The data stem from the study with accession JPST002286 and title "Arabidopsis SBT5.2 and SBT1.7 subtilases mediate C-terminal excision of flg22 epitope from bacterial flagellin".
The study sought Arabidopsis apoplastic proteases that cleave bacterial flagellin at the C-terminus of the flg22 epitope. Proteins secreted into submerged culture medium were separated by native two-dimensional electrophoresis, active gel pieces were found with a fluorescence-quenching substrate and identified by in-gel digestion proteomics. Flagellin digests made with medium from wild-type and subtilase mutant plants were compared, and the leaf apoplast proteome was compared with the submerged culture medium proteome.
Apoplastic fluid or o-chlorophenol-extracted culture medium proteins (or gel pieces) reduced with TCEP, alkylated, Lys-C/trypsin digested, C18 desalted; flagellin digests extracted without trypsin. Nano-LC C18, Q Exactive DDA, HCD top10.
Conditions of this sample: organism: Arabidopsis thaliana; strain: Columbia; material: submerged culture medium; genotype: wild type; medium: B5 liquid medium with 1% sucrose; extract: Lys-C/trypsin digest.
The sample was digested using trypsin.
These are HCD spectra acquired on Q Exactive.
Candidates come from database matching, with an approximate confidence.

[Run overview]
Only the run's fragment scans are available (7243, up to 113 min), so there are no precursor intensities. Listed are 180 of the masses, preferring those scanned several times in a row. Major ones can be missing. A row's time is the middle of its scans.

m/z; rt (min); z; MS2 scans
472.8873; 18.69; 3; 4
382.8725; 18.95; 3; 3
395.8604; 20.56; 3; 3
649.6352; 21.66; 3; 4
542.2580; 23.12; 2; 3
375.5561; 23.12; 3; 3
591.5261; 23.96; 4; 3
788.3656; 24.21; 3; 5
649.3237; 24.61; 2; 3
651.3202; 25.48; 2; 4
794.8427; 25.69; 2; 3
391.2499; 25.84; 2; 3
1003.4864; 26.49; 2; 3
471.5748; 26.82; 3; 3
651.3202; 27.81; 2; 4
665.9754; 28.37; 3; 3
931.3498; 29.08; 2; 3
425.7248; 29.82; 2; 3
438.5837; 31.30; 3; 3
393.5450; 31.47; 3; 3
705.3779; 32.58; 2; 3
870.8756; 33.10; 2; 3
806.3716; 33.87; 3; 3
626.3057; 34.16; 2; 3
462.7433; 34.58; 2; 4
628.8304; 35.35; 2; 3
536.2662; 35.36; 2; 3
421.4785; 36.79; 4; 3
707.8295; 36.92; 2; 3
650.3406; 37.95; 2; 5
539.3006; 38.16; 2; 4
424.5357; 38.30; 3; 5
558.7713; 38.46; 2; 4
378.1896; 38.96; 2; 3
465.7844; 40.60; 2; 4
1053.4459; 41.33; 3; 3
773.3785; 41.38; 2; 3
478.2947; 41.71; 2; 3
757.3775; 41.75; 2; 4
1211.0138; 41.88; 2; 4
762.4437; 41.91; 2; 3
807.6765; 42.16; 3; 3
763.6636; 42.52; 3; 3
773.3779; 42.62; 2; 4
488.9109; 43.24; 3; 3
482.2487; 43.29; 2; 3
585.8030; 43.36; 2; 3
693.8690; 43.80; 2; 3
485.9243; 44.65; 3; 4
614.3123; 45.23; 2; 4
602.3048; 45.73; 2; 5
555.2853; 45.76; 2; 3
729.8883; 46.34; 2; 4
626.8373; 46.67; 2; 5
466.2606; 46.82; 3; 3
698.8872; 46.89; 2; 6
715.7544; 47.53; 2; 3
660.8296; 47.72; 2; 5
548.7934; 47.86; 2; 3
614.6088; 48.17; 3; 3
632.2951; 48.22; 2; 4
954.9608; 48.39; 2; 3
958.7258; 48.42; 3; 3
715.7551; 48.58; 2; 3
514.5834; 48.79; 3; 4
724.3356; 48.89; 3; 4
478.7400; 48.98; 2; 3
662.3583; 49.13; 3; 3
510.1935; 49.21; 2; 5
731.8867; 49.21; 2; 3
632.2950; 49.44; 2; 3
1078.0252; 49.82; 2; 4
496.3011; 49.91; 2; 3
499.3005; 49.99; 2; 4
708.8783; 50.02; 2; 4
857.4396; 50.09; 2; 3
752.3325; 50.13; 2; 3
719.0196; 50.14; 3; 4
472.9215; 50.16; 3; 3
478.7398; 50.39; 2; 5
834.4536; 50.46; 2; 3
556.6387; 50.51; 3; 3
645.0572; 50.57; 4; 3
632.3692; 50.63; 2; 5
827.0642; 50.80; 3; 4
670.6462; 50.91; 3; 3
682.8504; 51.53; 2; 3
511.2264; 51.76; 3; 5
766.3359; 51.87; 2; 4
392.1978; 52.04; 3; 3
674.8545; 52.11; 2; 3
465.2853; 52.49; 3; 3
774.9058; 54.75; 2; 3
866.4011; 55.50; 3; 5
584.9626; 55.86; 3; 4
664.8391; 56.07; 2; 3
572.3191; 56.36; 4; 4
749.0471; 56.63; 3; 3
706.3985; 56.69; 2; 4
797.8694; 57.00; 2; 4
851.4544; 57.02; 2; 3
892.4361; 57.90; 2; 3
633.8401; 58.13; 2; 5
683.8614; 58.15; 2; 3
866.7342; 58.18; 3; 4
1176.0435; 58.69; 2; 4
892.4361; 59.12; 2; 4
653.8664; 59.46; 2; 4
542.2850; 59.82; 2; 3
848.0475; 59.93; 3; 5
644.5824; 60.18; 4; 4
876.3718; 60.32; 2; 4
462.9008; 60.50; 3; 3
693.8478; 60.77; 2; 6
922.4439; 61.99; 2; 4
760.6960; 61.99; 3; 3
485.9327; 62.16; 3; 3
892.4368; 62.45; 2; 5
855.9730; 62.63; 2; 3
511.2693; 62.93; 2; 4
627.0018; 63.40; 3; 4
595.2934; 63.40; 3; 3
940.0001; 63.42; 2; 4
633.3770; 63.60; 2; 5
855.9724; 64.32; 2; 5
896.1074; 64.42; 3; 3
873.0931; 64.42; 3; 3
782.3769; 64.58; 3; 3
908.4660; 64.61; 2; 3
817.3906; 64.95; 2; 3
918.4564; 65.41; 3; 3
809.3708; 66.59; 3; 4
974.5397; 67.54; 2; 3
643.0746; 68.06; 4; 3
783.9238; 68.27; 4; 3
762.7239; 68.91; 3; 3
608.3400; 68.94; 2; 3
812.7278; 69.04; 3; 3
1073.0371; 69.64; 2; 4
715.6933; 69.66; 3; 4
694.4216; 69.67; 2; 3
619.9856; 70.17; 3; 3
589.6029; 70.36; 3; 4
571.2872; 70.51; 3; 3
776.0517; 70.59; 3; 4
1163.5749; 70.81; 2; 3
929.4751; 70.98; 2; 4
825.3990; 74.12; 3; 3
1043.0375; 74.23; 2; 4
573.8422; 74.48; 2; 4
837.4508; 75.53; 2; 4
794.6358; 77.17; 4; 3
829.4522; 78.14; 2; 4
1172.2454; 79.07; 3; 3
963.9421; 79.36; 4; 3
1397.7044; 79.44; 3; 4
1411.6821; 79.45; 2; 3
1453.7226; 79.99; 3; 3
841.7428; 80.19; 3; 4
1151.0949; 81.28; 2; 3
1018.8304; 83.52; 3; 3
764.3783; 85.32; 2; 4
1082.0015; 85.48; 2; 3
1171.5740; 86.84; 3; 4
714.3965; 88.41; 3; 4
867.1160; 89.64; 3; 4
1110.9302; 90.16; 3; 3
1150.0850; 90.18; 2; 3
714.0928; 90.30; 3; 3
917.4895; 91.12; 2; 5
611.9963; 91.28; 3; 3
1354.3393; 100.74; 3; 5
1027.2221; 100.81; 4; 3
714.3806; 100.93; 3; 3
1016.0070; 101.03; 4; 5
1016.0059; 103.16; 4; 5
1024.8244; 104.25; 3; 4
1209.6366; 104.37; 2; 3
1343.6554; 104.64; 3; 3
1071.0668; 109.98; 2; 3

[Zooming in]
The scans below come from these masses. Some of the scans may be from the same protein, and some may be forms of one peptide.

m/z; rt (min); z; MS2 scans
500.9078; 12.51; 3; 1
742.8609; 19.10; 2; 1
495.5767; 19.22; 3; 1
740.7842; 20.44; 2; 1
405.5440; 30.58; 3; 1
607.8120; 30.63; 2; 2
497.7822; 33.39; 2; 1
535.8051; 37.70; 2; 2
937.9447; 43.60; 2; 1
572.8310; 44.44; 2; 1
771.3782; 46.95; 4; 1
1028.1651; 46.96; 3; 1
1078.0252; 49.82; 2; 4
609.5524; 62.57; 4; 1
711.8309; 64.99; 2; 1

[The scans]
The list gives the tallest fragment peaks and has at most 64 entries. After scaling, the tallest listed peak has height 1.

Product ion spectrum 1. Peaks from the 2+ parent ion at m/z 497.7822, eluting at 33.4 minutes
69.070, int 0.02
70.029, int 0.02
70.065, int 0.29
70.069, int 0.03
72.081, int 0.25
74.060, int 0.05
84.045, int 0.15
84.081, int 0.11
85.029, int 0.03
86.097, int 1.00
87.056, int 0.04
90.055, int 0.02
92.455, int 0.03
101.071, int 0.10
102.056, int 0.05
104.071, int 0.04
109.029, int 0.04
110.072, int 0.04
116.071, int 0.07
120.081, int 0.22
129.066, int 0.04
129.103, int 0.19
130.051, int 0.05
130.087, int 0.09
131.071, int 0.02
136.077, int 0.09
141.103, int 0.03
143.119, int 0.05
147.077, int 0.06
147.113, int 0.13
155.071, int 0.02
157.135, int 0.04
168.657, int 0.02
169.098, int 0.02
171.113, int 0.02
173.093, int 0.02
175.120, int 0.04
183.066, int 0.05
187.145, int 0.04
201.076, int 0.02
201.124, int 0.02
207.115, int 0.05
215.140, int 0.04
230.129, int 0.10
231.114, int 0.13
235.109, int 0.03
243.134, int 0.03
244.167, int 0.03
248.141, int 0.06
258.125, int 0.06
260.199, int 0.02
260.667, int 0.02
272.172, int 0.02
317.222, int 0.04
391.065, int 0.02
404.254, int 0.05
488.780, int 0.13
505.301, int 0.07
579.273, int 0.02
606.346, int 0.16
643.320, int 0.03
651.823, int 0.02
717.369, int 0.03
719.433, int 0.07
Identified fragments: Imm-T at 74.060, Imm-Q-NH3 at 84.045, Imm-K-NH3 at 84.081, Imm-L/I at 86.097, a1+ at 101.071, Imm-F at 120.081, y1-H2O+ at 129.103, y1-NH3+ at 130.087, internal-GL-CO at 143.119, y1+ at 147.113, internal-GL at 171.113, internal-LT-CO at 187.145, internal-LT at 215.140, a2+ at 248.141, b2-H2O+ at 258.125, y2+ at 260.199, y3+ at 317.222, y4+ at 404.254, p-H2O++ at 488.780, y5+ at 505.301, y6+ at 606.346, b7-H2O+ at 717.369, y7+ at 719.433
Rank 1: QFLTTSGLK [high]

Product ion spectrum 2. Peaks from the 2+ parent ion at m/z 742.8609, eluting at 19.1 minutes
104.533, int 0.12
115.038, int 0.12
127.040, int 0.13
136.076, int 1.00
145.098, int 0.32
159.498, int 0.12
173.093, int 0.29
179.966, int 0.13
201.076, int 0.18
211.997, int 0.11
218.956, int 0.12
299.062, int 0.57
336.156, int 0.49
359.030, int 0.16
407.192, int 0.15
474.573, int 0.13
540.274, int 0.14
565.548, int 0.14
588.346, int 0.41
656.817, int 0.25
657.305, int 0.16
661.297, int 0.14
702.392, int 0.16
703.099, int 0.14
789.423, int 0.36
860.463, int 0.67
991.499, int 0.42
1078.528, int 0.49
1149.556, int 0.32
Identified fragments: Imm-Y at 136.076, a2+ at 145.098, b2+ at 173.093, b3+ at 336.156, b4+ at 407.192, y5+ at 588.346, y12++ at 656.817, b13-NH3++ at 661.297, y6+ at 702.392, y7+ at 789.423, y8+ at 860.463, y9+ at 991.499, y10+ at 1078.528, y11+ at 1149.556
Rank 1: TAYASMASNPTSRK [high]

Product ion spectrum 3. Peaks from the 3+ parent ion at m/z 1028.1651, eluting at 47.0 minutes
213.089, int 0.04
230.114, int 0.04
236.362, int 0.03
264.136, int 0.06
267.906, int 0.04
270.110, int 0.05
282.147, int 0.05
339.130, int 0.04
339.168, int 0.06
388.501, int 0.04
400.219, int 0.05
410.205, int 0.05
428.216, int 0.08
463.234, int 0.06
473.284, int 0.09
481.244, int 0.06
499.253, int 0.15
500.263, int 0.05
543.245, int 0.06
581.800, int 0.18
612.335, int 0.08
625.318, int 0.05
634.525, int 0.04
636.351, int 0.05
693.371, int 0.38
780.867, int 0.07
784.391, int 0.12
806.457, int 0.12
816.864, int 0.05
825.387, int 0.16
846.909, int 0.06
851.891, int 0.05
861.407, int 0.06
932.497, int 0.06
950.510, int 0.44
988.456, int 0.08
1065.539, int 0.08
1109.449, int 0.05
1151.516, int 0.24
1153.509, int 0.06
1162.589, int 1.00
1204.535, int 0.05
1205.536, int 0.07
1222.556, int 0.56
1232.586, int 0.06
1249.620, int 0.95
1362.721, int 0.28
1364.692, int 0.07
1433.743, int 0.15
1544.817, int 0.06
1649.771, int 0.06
Identified fragments: internal-PD at 213.089, internal-TGA at 230.114, internal-PDG at 270.110, b4+ at 400.219, internal-PTTGA at 428.216, y4+ at 473.284, internal-PTTGAA at 499.253, y11++ at 581.800, y12++ at 625.318, y5+ at 636.351, y6+ at 693.371, b15-H2O++ at 780.867, y7+ at 806.457, b16-NH3++ at 816.864, b8+ at 825.387, b17-H2O++ at 851.891, y9-H2O+ at 932.497, y9+ at 950.510, b9+ at 988.456, y10+ at 1065.539, b10+ at 1151.516, y11+ at 1162.589, b11-H2O+ at 1204.535, b11-NH3+ at 1205.536, b11+ at 1222.556, y12-NH3+ at 1232.586, y12+ at 1249.620, y13+ at 1362.721, y14+ at 1433.743, b16+ at 1649.771
Rank 1: LTNANSHSYYAPTTGAAISPDGSIGYGQIR [high]

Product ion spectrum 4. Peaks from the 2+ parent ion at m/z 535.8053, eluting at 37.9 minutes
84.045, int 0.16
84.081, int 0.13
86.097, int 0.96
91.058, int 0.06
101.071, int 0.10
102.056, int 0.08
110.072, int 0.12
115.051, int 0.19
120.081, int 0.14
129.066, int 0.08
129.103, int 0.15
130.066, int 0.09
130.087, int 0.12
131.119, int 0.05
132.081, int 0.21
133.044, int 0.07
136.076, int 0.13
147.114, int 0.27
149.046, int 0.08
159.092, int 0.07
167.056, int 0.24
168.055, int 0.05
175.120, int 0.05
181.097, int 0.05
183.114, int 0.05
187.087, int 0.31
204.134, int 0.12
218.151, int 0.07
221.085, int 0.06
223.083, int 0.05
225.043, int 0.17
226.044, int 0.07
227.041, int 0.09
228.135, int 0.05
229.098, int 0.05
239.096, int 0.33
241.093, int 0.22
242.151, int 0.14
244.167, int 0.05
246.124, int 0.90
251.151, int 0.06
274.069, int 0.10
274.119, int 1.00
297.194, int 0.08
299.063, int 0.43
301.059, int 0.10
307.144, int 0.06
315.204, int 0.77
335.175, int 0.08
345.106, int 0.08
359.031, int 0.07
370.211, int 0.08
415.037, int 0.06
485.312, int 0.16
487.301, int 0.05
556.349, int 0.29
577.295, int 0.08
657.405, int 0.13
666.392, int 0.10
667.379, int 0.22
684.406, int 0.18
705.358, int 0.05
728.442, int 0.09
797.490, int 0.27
Identified fragments: Imm-Q-NH3 at 84.045, Imm-K-NH3 at 84.081, Imm-L/I at 86.097, Imm-Q at 101.071, internal-AG at 129.066, y1-H2O+ at 129.103, y1-NH3+ at 130.087, y1+ at 147.114, Imm-W at 159.092, y2+ at 218.151, internal-IQ at 242.151, a2+ at 246.124, b2+ at 274.119, y3-H2O+ at 297.194, y3+ at 315.204, internal-IQAG at 370.211, y5+ at 485.312, y6+ at 556.349, y7-NH3+ at 667.379, y7+ at 684.406, y8+ at 797.490
Rank 1: SWIQAGLPAK [high]

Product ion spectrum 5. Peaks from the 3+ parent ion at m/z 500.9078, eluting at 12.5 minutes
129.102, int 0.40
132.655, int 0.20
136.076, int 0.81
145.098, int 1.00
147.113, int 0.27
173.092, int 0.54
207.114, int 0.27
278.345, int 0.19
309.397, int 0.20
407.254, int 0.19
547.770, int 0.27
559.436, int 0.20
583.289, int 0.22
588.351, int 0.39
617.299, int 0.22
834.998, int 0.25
Identified fragments: y1-H2O+ at 129.102, Imm-Y at 136.076, a2+ at 145.098, y1+ at 147.113, b2+ at 173.092, y10++ at 547.770, y11++ at 583.289, y5+ at 588.351
Rank 1: TAYASM[Oxidation]ASNPTSRK [fairly high]

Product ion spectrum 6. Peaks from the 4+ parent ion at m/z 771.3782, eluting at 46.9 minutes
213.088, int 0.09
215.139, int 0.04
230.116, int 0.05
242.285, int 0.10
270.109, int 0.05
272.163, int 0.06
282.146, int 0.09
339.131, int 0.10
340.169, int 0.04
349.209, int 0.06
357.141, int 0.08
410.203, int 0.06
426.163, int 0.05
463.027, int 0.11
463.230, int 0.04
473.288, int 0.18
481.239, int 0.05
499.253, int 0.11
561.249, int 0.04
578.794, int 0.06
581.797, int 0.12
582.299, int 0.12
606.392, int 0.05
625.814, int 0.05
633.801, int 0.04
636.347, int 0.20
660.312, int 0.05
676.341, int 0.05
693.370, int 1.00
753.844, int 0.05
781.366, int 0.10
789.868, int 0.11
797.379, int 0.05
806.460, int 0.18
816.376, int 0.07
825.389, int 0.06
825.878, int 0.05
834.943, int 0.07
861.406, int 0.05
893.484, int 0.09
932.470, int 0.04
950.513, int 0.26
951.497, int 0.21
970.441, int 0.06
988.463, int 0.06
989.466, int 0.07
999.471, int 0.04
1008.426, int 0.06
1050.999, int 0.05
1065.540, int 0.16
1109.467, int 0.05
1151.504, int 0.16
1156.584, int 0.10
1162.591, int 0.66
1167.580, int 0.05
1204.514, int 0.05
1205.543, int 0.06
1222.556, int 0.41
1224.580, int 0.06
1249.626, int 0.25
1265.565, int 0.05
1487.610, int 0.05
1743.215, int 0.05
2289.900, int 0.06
The same neutral mass as scan 3, at another charge and at about the same time. The peaks in common include scan 3's y5+, y6+, y7+, y9+, y10+, y11+, y11++ and y12+.
Identified fragments: internal-PD at 213.088, b2+ at 215.139, internal-TGA at 230.116, internal-PDG at 270.109, internal-AIS at 272.163, internal-SPDG at 357.141, y4+ at 473.288, internal-PTTGAA at 499.253, y11++ at 581.797, y11++ M+1 at 582.299, y5+ at 636.347, b12++ at 660.312, y6-NH3+ at 676.341, y6+ at 693.370, b15-NH3++ at 781.366, b15++ at 789.868, y7+ at 806.460, b16-H2O++ at 816.376, b8+ at 825.389, y8+ at 893.484, y9+ at 950.513, b9-H2O+ at 970.441, b9+ at 988.463, b9+ M+1 at 989.466, y10+ at 1065.540, b10+ at 1151.504, y11+ at 1162.591, b11-NH3+ at 1205.543, b11+ at 1222.556, y12+ at 1249.626
Rank 1: LTNANSHSYYAPTTGAAISPDGSIGYGQIR [high]

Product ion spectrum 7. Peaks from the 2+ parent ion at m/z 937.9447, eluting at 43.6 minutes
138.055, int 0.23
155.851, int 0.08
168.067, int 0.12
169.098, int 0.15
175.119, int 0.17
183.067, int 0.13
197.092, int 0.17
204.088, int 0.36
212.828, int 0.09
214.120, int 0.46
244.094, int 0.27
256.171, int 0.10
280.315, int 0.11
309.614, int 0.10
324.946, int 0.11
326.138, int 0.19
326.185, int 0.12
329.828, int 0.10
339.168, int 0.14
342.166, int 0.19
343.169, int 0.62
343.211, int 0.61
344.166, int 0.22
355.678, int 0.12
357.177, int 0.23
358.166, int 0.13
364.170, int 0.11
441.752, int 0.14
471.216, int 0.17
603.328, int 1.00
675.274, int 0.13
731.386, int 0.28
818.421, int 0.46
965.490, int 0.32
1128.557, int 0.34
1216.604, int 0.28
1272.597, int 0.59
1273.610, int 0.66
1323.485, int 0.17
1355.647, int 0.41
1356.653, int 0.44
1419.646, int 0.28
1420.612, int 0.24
Identified fragments: internal-PA at 169.098, y1+ at 175.119, b2-NH3+ at 197.092, b2+ at 214.120, internal-NE at 244.094, b3-NH3+ at 326.138, y3-NH3+ at 326.185, internal-NEI-H2O at 339.168, y3+ at 343.211, internal-NEI at 357.177, y5+ at 603.328, y6+ at 731.386, y7+ at 818.421, y8+ at 965.490, y9+ at 1128.557, y12-CH4SO+ at 1355.647, y12-CH4SO+ M+1 at 1356.653, y12+ at 1419.646
Rank 1: VNEIM[Oxidation]GSYFSQPYPAR [high]

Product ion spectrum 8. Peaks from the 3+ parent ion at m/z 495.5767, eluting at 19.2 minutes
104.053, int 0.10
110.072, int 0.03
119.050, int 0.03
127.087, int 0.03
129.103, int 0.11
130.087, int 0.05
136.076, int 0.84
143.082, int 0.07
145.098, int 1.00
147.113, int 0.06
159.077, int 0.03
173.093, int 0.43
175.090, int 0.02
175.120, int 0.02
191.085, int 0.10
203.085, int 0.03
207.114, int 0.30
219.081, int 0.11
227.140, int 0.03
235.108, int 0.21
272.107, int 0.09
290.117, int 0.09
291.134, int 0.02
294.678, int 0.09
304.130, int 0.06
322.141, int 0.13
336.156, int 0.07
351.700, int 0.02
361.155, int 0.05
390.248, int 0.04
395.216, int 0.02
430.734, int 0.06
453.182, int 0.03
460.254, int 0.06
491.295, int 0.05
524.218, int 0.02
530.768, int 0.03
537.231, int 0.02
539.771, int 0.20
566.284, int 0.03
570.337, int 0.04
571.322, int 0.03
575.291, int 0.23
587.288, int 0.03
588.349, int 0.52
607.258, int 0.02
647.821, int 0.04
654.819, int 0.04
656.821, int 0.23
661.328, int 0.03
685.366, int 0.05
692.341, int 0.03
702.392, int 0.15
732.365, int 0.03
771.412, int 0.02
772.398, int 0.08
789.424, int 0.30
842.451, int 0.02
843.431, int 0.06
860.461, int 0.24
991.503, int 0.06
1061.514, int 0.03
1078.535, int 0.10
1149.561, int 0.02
Same neutral mass as scan 2, in a different charge state and at about the same time. The peaks in common include that scan's b3+, y5+, y6+, y7+, y8+, y9+, y10+ and y12++.
Identified fragments: Imm-M at 104.053, y1-H2O+ at 129.103, y1-NH3+ at 130.087, Imm-Y at 136.076, a2+ at 145.098, y1+ at 147.113, internal-AS at 159.077, b2+ at 173.093, internal-MA-CO at 175.090, internal-SM-CO at 191.085, internal-MA at 203.085, internal-AY-CO at 207.114, internal-SM at 219.081, internal-AY at 235.108, internal-ASM-H2O at 272.107, internal-ASM at 290.117, y5++ at 294.678, internal-YAS-H2O at 304.130, internal-YAS at 322.141, b3+ at 336.156, y6++ at 351.700, internal-ASMA at 361.155, y3+ at 390.248, y7++ at 395.216, y8++ at 430.734, internal-YASM at 453.182, y4+ at 491.295, y10-H2O++ at 530.768, y10++ at 539.771, y11-H2O++ at 566.284, y5-H2O+ at 570.337, y5-NH3+ at 571.322, y11++ at 575.291, y5+ at 588.349, b6-H2O+ at 607.258, y12-H2O++ at 647.821, y12++ at 656.821, y6-NH3+ at 685.366, y13++ at 692.341, y6+ at 702.392, y7-H2O+ at 771.412, y7-NH3+ at 772.398, y7+ at 789.424, y8-H2O+ at 842.451, y8-NH3+ at 843.431, y8+ at 860.461, y9+ at 991.503, y10-NH3+ at 1061.514, y10+ at 1078.535
Rank 1: TAYASMASNPTSRK [high]

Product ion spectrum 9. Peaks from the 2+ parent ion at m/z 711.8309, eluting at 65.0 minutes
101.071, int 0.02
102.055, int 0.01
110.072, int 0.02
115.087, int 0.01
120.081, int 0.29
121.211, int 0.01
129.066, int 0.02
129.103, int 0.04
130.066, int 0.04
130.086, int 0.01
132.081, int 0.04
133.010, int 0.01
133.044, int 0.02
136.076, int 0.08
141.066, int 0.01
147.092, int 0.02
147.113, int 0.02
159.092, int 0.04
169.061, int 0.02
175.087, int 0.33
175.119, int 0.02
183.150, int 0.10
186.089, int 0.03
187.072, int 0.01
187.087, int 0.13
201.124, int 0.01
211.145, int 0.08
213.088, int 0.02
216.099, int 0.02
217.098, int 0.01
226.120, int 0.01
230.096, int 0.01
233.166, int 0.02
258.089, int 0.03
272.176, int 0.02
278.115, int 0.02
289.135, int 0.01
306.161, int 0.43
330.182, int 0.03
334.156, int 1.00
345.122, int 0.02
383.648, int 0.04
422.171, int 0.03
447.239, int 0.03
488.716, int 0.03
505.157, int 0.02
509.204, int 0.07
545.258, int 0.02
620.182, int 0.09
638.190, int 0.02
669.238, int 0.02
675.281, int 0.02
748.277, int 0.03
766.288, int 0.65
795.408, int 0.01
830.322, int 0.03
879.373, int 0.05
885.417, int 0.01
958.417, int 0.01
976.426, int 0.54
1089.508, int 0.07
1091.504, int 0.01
Identified fragments: Imm-F at 120.081, y1-H2O+ at 129.103, y1-NH3+ at 130.086, Imm-C(cam) at 133.044, y1+ at 147.113, Imm-W at 159.092, internal-IP-CO at 183.150, internal-IP at 211.145, internal-PC[Carbamidomethyl]-CO at 230.096, internal-PC[Carbamidomethyl] at 258.089, a2+ at 306.161, b2+ at 334.156, internal-PC[Carbamidomethyl]S at 345.122, y6++ at 383.648, y3+ at 422.171, b3+ at 447.239, y8++ at 488.716, internal-PC[Carbamidomethyl]SC[Carbamidomethyl] at 505.157, y4+ at 509.204, y9++ at 545.258, internal-PC[Carbamidomethyl]SC[Carbamidomethyl]D at 620.182, y5+ at 669.238, y6-H2O+ at 748.277, y6+ at 766.288, y7+ at 879.373, y8-H2O+ at 958.417, y8+ at 976.426, y9+ at 1089.508
Rank 1: FWIPLPC[Carbamidomethyl]SC[Carbamidomethyl]DK [high]

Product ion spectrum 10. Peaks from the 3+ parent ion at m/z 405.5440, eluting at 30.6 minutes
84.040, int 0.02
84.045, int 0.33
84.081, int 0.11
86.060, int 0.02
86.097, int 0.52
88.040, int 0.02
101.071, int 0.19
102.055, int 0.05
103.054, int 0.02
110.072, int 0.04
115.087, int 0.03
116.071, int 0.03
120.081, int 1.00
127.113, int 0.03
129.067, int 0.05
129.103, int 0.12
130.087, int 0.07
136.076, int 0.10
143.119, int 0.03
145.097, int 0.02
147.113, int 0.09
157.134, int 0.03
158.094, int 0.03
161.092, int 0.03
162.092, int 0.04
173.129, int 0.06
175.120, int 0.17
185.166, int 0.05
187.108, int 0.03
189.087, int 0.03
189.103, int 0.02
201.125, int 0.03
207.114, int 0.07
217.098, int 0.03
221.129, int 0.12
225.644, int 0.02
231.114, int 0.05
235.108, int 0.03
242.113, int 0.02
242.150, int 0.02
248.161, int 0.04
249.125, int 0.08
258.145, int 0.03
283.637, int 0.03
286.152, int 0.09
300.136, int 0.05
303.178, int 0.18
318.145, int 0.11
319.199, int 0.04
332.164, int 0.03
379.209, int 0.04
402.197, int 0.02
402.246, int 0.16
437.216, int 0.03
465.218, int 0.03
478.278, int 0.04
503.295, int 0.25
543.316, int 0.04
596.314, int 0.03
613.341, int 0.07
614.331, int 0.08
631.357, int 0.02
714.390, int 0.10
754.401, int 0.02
Identified fragments: Imm-Q-NH3 at 84.045, Imm-Q at 101.071, Imm-F at 120.081, y1-NH3+ at 158.094, internal-ST-CO at 161.092, internal-TV-CO at 173.129, y1+ at 175.120, internal-ST at 189.087, internal-TV at 201.125, a2+ at 207.114, b2-H2O+ at 217.098, internal-TF-CO at 221.129, internal-TF-H2O at 231.114, b2+ at 235.108, internal-TF at 249.125, y2-NH3+ at 286.152, y2+ at 303.178, b3-H2O+ at 318.145, y3+ at 402.246, b4-H2O+ at 465.218, y4+ at 503.295, y5-H2O+ at 613.341, y5-NH3+ at 614.331, y5+ at 631.357, y6-H2O+ at 714.390
Rank 1: FSTFTQTVQR [high]

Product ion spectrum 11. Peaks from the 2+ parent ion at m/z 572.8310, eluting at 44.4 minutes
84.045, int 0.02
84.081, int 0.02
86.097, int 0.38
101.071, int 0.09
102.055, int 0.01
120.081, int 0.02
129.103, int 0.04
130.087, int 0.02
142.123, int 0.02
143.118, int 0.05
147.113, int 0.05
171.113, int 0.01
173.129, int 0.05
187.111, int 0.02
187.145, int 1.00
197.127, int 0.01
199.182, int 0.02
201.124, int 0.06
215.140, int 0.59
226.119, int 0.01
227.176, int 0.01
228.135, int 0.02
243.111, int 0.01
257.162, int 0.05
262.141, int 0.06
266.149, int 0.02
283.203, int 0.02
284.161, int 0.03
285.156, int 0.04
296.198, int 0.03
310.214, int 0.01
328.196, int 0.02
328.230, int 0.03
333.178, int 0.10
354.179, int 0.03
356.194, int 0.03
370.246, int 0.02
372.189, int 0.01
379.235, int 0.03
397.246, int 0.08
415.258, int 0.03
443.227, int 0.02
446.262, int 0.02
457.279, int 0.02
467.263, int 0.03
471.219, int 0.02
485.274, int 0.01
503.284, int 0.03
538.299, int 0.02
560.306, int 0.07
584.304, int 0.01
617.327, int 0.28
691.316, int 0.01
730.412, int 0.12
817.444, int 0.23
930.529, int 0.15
Identified fragments: Imm-K-NH3 at 84.081, Imm-L/I at 86.097, y1-H2O+ at 129.103, y1-NH3+ at 130.087, internal-IG-CO at 143.118, y1+ at 147.113, internal-IG at 171.113, internal-LS-CO at 173.129, a2+ at 187.145, b2-H2O+ at 197.127, internal-LL-CO at 199.182, internal-LS at 201.124, b2+ at 215.140, internal-LL at 227.176, internal-IGG at 228.135, y2+ at 262.141, internal-IGGG at 285.156, b3-H2O+ at 310.214, y3+ at 333.178, b4-H2O+ at 397.246, b4+ at 415.258, y4+ at 446.262, y5-H2O+ at 485.274, y5+ at 503.284, y6+ at 560.306, y7+ at 617.327, y8+ at 730.412, y9+ at 817.444, y10+ at 930.529
Rank 1: TLLSIGGGIADK [high]

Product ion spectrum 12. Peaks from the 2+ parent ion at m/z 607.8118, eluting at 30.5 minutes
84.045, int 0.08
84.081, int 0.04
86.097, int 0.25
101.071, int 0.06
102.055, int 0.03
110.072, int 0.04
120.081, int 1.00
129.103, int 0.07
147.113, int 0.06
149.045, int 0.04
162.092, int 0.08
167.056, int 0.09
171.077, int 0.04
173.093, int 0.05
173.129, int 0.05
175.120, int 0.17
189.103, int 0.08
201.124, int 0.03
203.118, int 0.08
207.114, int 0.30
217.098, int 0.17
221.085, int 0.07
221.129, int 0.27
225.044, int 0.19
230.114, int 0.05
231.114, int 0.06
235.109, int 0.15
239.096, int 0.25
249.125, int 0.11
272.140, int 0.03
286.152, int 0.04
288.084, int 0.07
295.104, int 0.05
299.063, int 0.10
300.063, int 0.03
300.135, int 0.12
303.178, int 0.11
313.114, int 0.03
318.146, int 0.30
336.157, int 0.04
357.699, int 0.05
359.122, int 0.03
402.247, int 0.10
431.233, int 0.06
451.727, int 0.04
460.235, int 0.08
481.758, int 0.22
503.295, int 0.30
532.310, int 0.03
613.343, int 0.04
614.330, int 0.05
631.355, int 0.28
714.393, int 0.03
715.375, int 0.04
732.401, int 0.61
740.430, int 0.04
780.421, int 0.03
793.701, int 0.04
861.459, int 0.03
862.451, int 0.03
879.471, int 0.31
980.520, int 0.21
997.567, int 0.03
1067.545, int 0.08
The same neutral mass as scan 10, at another charge and at about the same time. The peaks in common include scan 10's b2+, y1+, y2+, y3+, y4+ and y5+.
Identified fragments: Imm-Q-NH3 at 84.045, Imm-Q at 101.071, Imm-F at 120.081, internal-TV-CO at 173.129, y1+ at 175.120, internal-TV at 201.124, a2+ at 207.114, b2-H2O+ at 217.098, internal-TF-CO at 221.129, internal-TQ at 230.114, internal-TF-H2O at 231.114, b2+ at 235.109, internal-TF at 249.125, y2-NH3+ at 286.152, y2+ at 303.178, b3-H2O+ at 318.146, b3+ at 336.157, y6-H2O++ at 357.699, y3+ at 402.247, y7-H2O++ at 431.233, y8-H2O++ at 481.758, y4+ at 503.295, y5-H2O+ at 613.343, y5-NH3+ at 614.330, y5+ at 631.355, y6-H2O+ at 714.393, y6-NH3+ at 715.375, y6+ at 732.401, y7-H2O+ at 861.459, y7-NH3+ at 862.451, y7+ at 879.471, y8+ at 980.520, y9+ at 1067.545
Rank 1: FSTFTQTVQR [high]

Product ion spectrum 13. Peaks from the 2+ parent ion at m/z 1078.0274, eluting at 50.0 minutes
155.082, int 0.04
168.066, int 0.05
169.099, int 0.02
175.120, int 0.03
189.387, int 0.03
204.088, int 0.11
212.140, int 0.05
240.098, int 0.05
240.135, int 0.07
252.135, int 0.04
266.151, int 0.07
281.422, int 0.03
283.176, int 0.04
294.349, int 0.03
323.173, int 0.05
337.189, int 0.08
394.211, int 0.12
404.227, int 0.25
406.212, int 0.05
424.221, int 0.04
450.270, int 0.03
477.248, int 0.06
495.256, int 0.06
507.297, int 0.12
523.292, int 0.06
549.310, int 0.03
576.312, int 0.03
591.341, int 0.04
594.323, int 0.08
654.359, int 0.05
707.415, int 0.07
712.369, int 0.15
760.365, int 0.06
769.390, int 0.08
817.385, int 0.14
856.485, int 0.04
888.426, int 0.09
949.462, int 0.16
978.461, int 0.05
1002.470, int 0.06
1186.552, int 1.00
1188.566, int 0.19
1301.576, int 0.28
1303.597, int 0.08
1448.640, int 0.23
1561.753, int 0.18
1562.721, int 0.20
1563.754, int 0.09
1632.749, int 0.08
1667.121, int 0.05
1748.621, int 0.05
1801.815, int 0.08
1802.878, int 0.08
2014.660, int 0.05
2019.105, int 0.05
Identified fragments: internal-GP at 155.082, internal-PA at 169.099, y1+ at 175.120, b3-H2O+ at 240.135, internal-GPP at 252.135, internal-PPA at 266.151, internal-GPPA at 323.173, b4-H2O+ at 337.189, y4+ at 404.227, b6+ at 523.292, b7-H2O+ at 576.312, b7+ at 594.323, b8+ at 707.415, y8+ at 760.365, y9+ at 817.385, y10+ at 888.426, y20++ at 949.462, y11+ at 1002.470, y13+ at 1186.552, y14+ at 1301.576, y15+ at 1448.640, y16+ at 1561.753, y17+ at 1632.749
Rank 1: VTGPPAALFDPSNAGPSGDAGTR [high]

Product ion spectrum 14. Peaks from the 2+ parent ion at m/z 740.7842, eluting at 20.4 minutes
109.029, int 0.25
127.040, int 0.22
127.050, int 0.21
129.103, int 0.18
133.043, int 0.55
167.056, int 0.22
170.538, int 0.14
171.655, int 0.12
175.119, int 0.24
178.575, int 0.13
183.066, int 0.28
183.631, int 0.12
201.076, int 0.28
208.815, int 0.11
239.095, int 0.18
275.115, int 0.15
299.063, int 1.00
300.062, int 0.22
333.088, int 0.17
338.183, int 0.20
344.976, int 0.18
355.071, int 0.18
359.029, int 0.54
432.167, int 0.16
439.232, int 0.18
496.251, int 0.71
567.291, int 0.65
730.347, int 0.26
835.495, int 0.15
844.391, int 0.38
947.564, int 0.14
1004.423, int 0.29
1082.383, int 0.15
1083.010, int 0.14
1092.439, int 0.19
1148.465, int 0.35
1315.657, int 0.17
Identified fragments: Imm-C(cam) at 133.043, y1+ at 175.119, b3+ at 333.088, y2+ at 338.183, y3+ at 439.232, y4+ at 496.251, y5+ at 567.291, y6+ at 730.347, y7+ at 844.391, y8+ at 1004.423, y10+ at 1148.465
Rank 1: GDC[Carbamidomethyl]GSC[Carbamidomethyl]NYAGTYR [high]

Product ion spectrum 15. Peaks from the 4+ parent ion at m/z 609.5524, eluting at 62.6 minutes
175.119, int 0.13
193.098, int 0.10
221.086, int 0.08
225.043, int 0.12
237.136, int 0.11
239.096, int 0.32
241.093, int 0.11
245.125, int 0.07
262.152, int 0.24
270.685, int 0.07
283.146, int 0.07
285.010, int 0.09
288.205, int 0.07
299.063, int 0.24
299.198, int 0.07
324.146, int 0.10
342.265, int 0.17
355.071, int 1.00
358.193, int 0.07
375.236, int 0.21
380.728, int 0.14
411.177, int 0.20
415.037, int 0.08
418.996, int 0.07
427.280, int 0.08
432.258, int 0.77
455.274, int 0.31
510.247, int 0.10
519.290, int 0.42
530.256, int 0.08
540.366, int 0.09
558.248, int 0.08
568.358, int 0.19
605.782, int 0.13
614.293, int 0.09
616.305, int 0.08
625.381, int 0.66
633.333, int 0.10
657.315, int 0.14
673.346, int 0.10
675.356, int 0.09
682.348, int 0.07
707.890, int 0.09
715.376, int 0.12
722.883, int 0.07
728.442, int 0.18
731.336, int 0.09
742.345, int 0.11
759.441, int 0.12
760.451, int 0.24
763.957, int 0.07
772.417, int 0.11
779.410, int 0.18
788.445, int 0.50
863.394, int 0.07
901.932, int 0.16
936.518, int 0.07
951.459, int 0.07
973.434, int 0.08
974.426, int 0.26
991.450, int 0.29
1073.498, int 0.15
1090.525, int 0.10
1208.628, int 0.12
Identified fragments: y1+ at 175.119, internal-HV at 237.136, y2-NH3+ at 245.125, y2+ at 262.152, internal-WH at 324.146, y3+ at 375.236, internal-SWH at 411.177, a4+ at 427.280, y4+ at 432.258, b4+ at 455.274, internal-SWHV at 510.247, y5+ at 519.290, a5+ at 540.366, internal-FSWH at 558.248, b5+ at 568.358, y12-NH3++ at 605.782, y12++ at 614.293, y6-NH3+ at 616.305, b6+ at 625.381, y6+ at 633.333, b11++ at 673.346, b12++ at 722.883, y7-NH3+ at 731.336, a7+ at 760.451, b7+ at 788.445, y8+ at 863.394, b16++ at 901.932, y10-H2O+ at 973.434, y10-NH3+ at 974.426, y10+ at 991.450, y11-NH3+ at 1073.498, y11+ at 1090.525, b10+ at 1208.628
Rank 1: QRGLLGYFSWHVGADDNSGLSR [high]

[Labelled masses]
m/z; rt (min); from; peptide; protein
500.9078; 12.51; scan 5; TAYASM[Oxidation]ASNPTSRK; ChiC
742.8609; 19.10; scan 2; TAYASMASNPTSRK; ChiC
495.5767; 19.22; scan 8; TAYASMASNPTSRK; ChiC
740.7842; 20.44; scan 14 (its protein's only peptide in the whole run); GDC[Carbamidomethyl]GSC[Carbamidomethyl]NYAGTYR; BGAL5 (rests on one peptide)
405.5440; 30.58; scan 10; FSTFTQTVQR; ChiC
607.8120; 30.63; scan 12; FSTFTQTVQR; ChiC
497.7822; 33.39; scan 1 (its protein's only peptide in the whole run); QFLTTSGLK; At4g34880 (rests on one peptide)
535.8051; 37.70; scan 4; SWIQAGLPAK; ChiC
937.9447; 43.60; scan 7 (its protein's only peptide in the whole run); VNEIM[Oxidation]GSYFSQPYPAR; Endoribonuclease L-PSP, putative (Q88BE5) (rests on one peptide)
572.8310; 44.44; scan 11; TLLSIGGGIADK; ChiC
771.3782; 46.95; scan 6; LTNANSHSYYAPTTGAAISPDGSIGYGQIR; ChiC
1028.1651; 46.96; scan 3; LTNANSHSYYAPTTGAAISPDGSIGYGQIR; ChiC
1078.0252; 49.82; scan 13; VTGPPAALFDPSNAGPSGDAGTR; ChiC
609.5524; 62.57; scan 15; QRGLLGYFSWHVGADDNSGLSR; ChiC
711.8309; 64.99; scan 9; FWIPLPC[Carbamidomethyl]SC[Carbamidomethyl]DK; LYM2

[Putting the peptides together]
- Scans 2, 3, 4, 5, 6, 8, 10, 11, 12, 13 and 15: 7 peptides of Class V chitinase (ChiC, O81862, Arabidopsis thaliana). These scans cover residues 76-85, 92-117, 218-250, 265-294 and 339-360 of its 379 residues.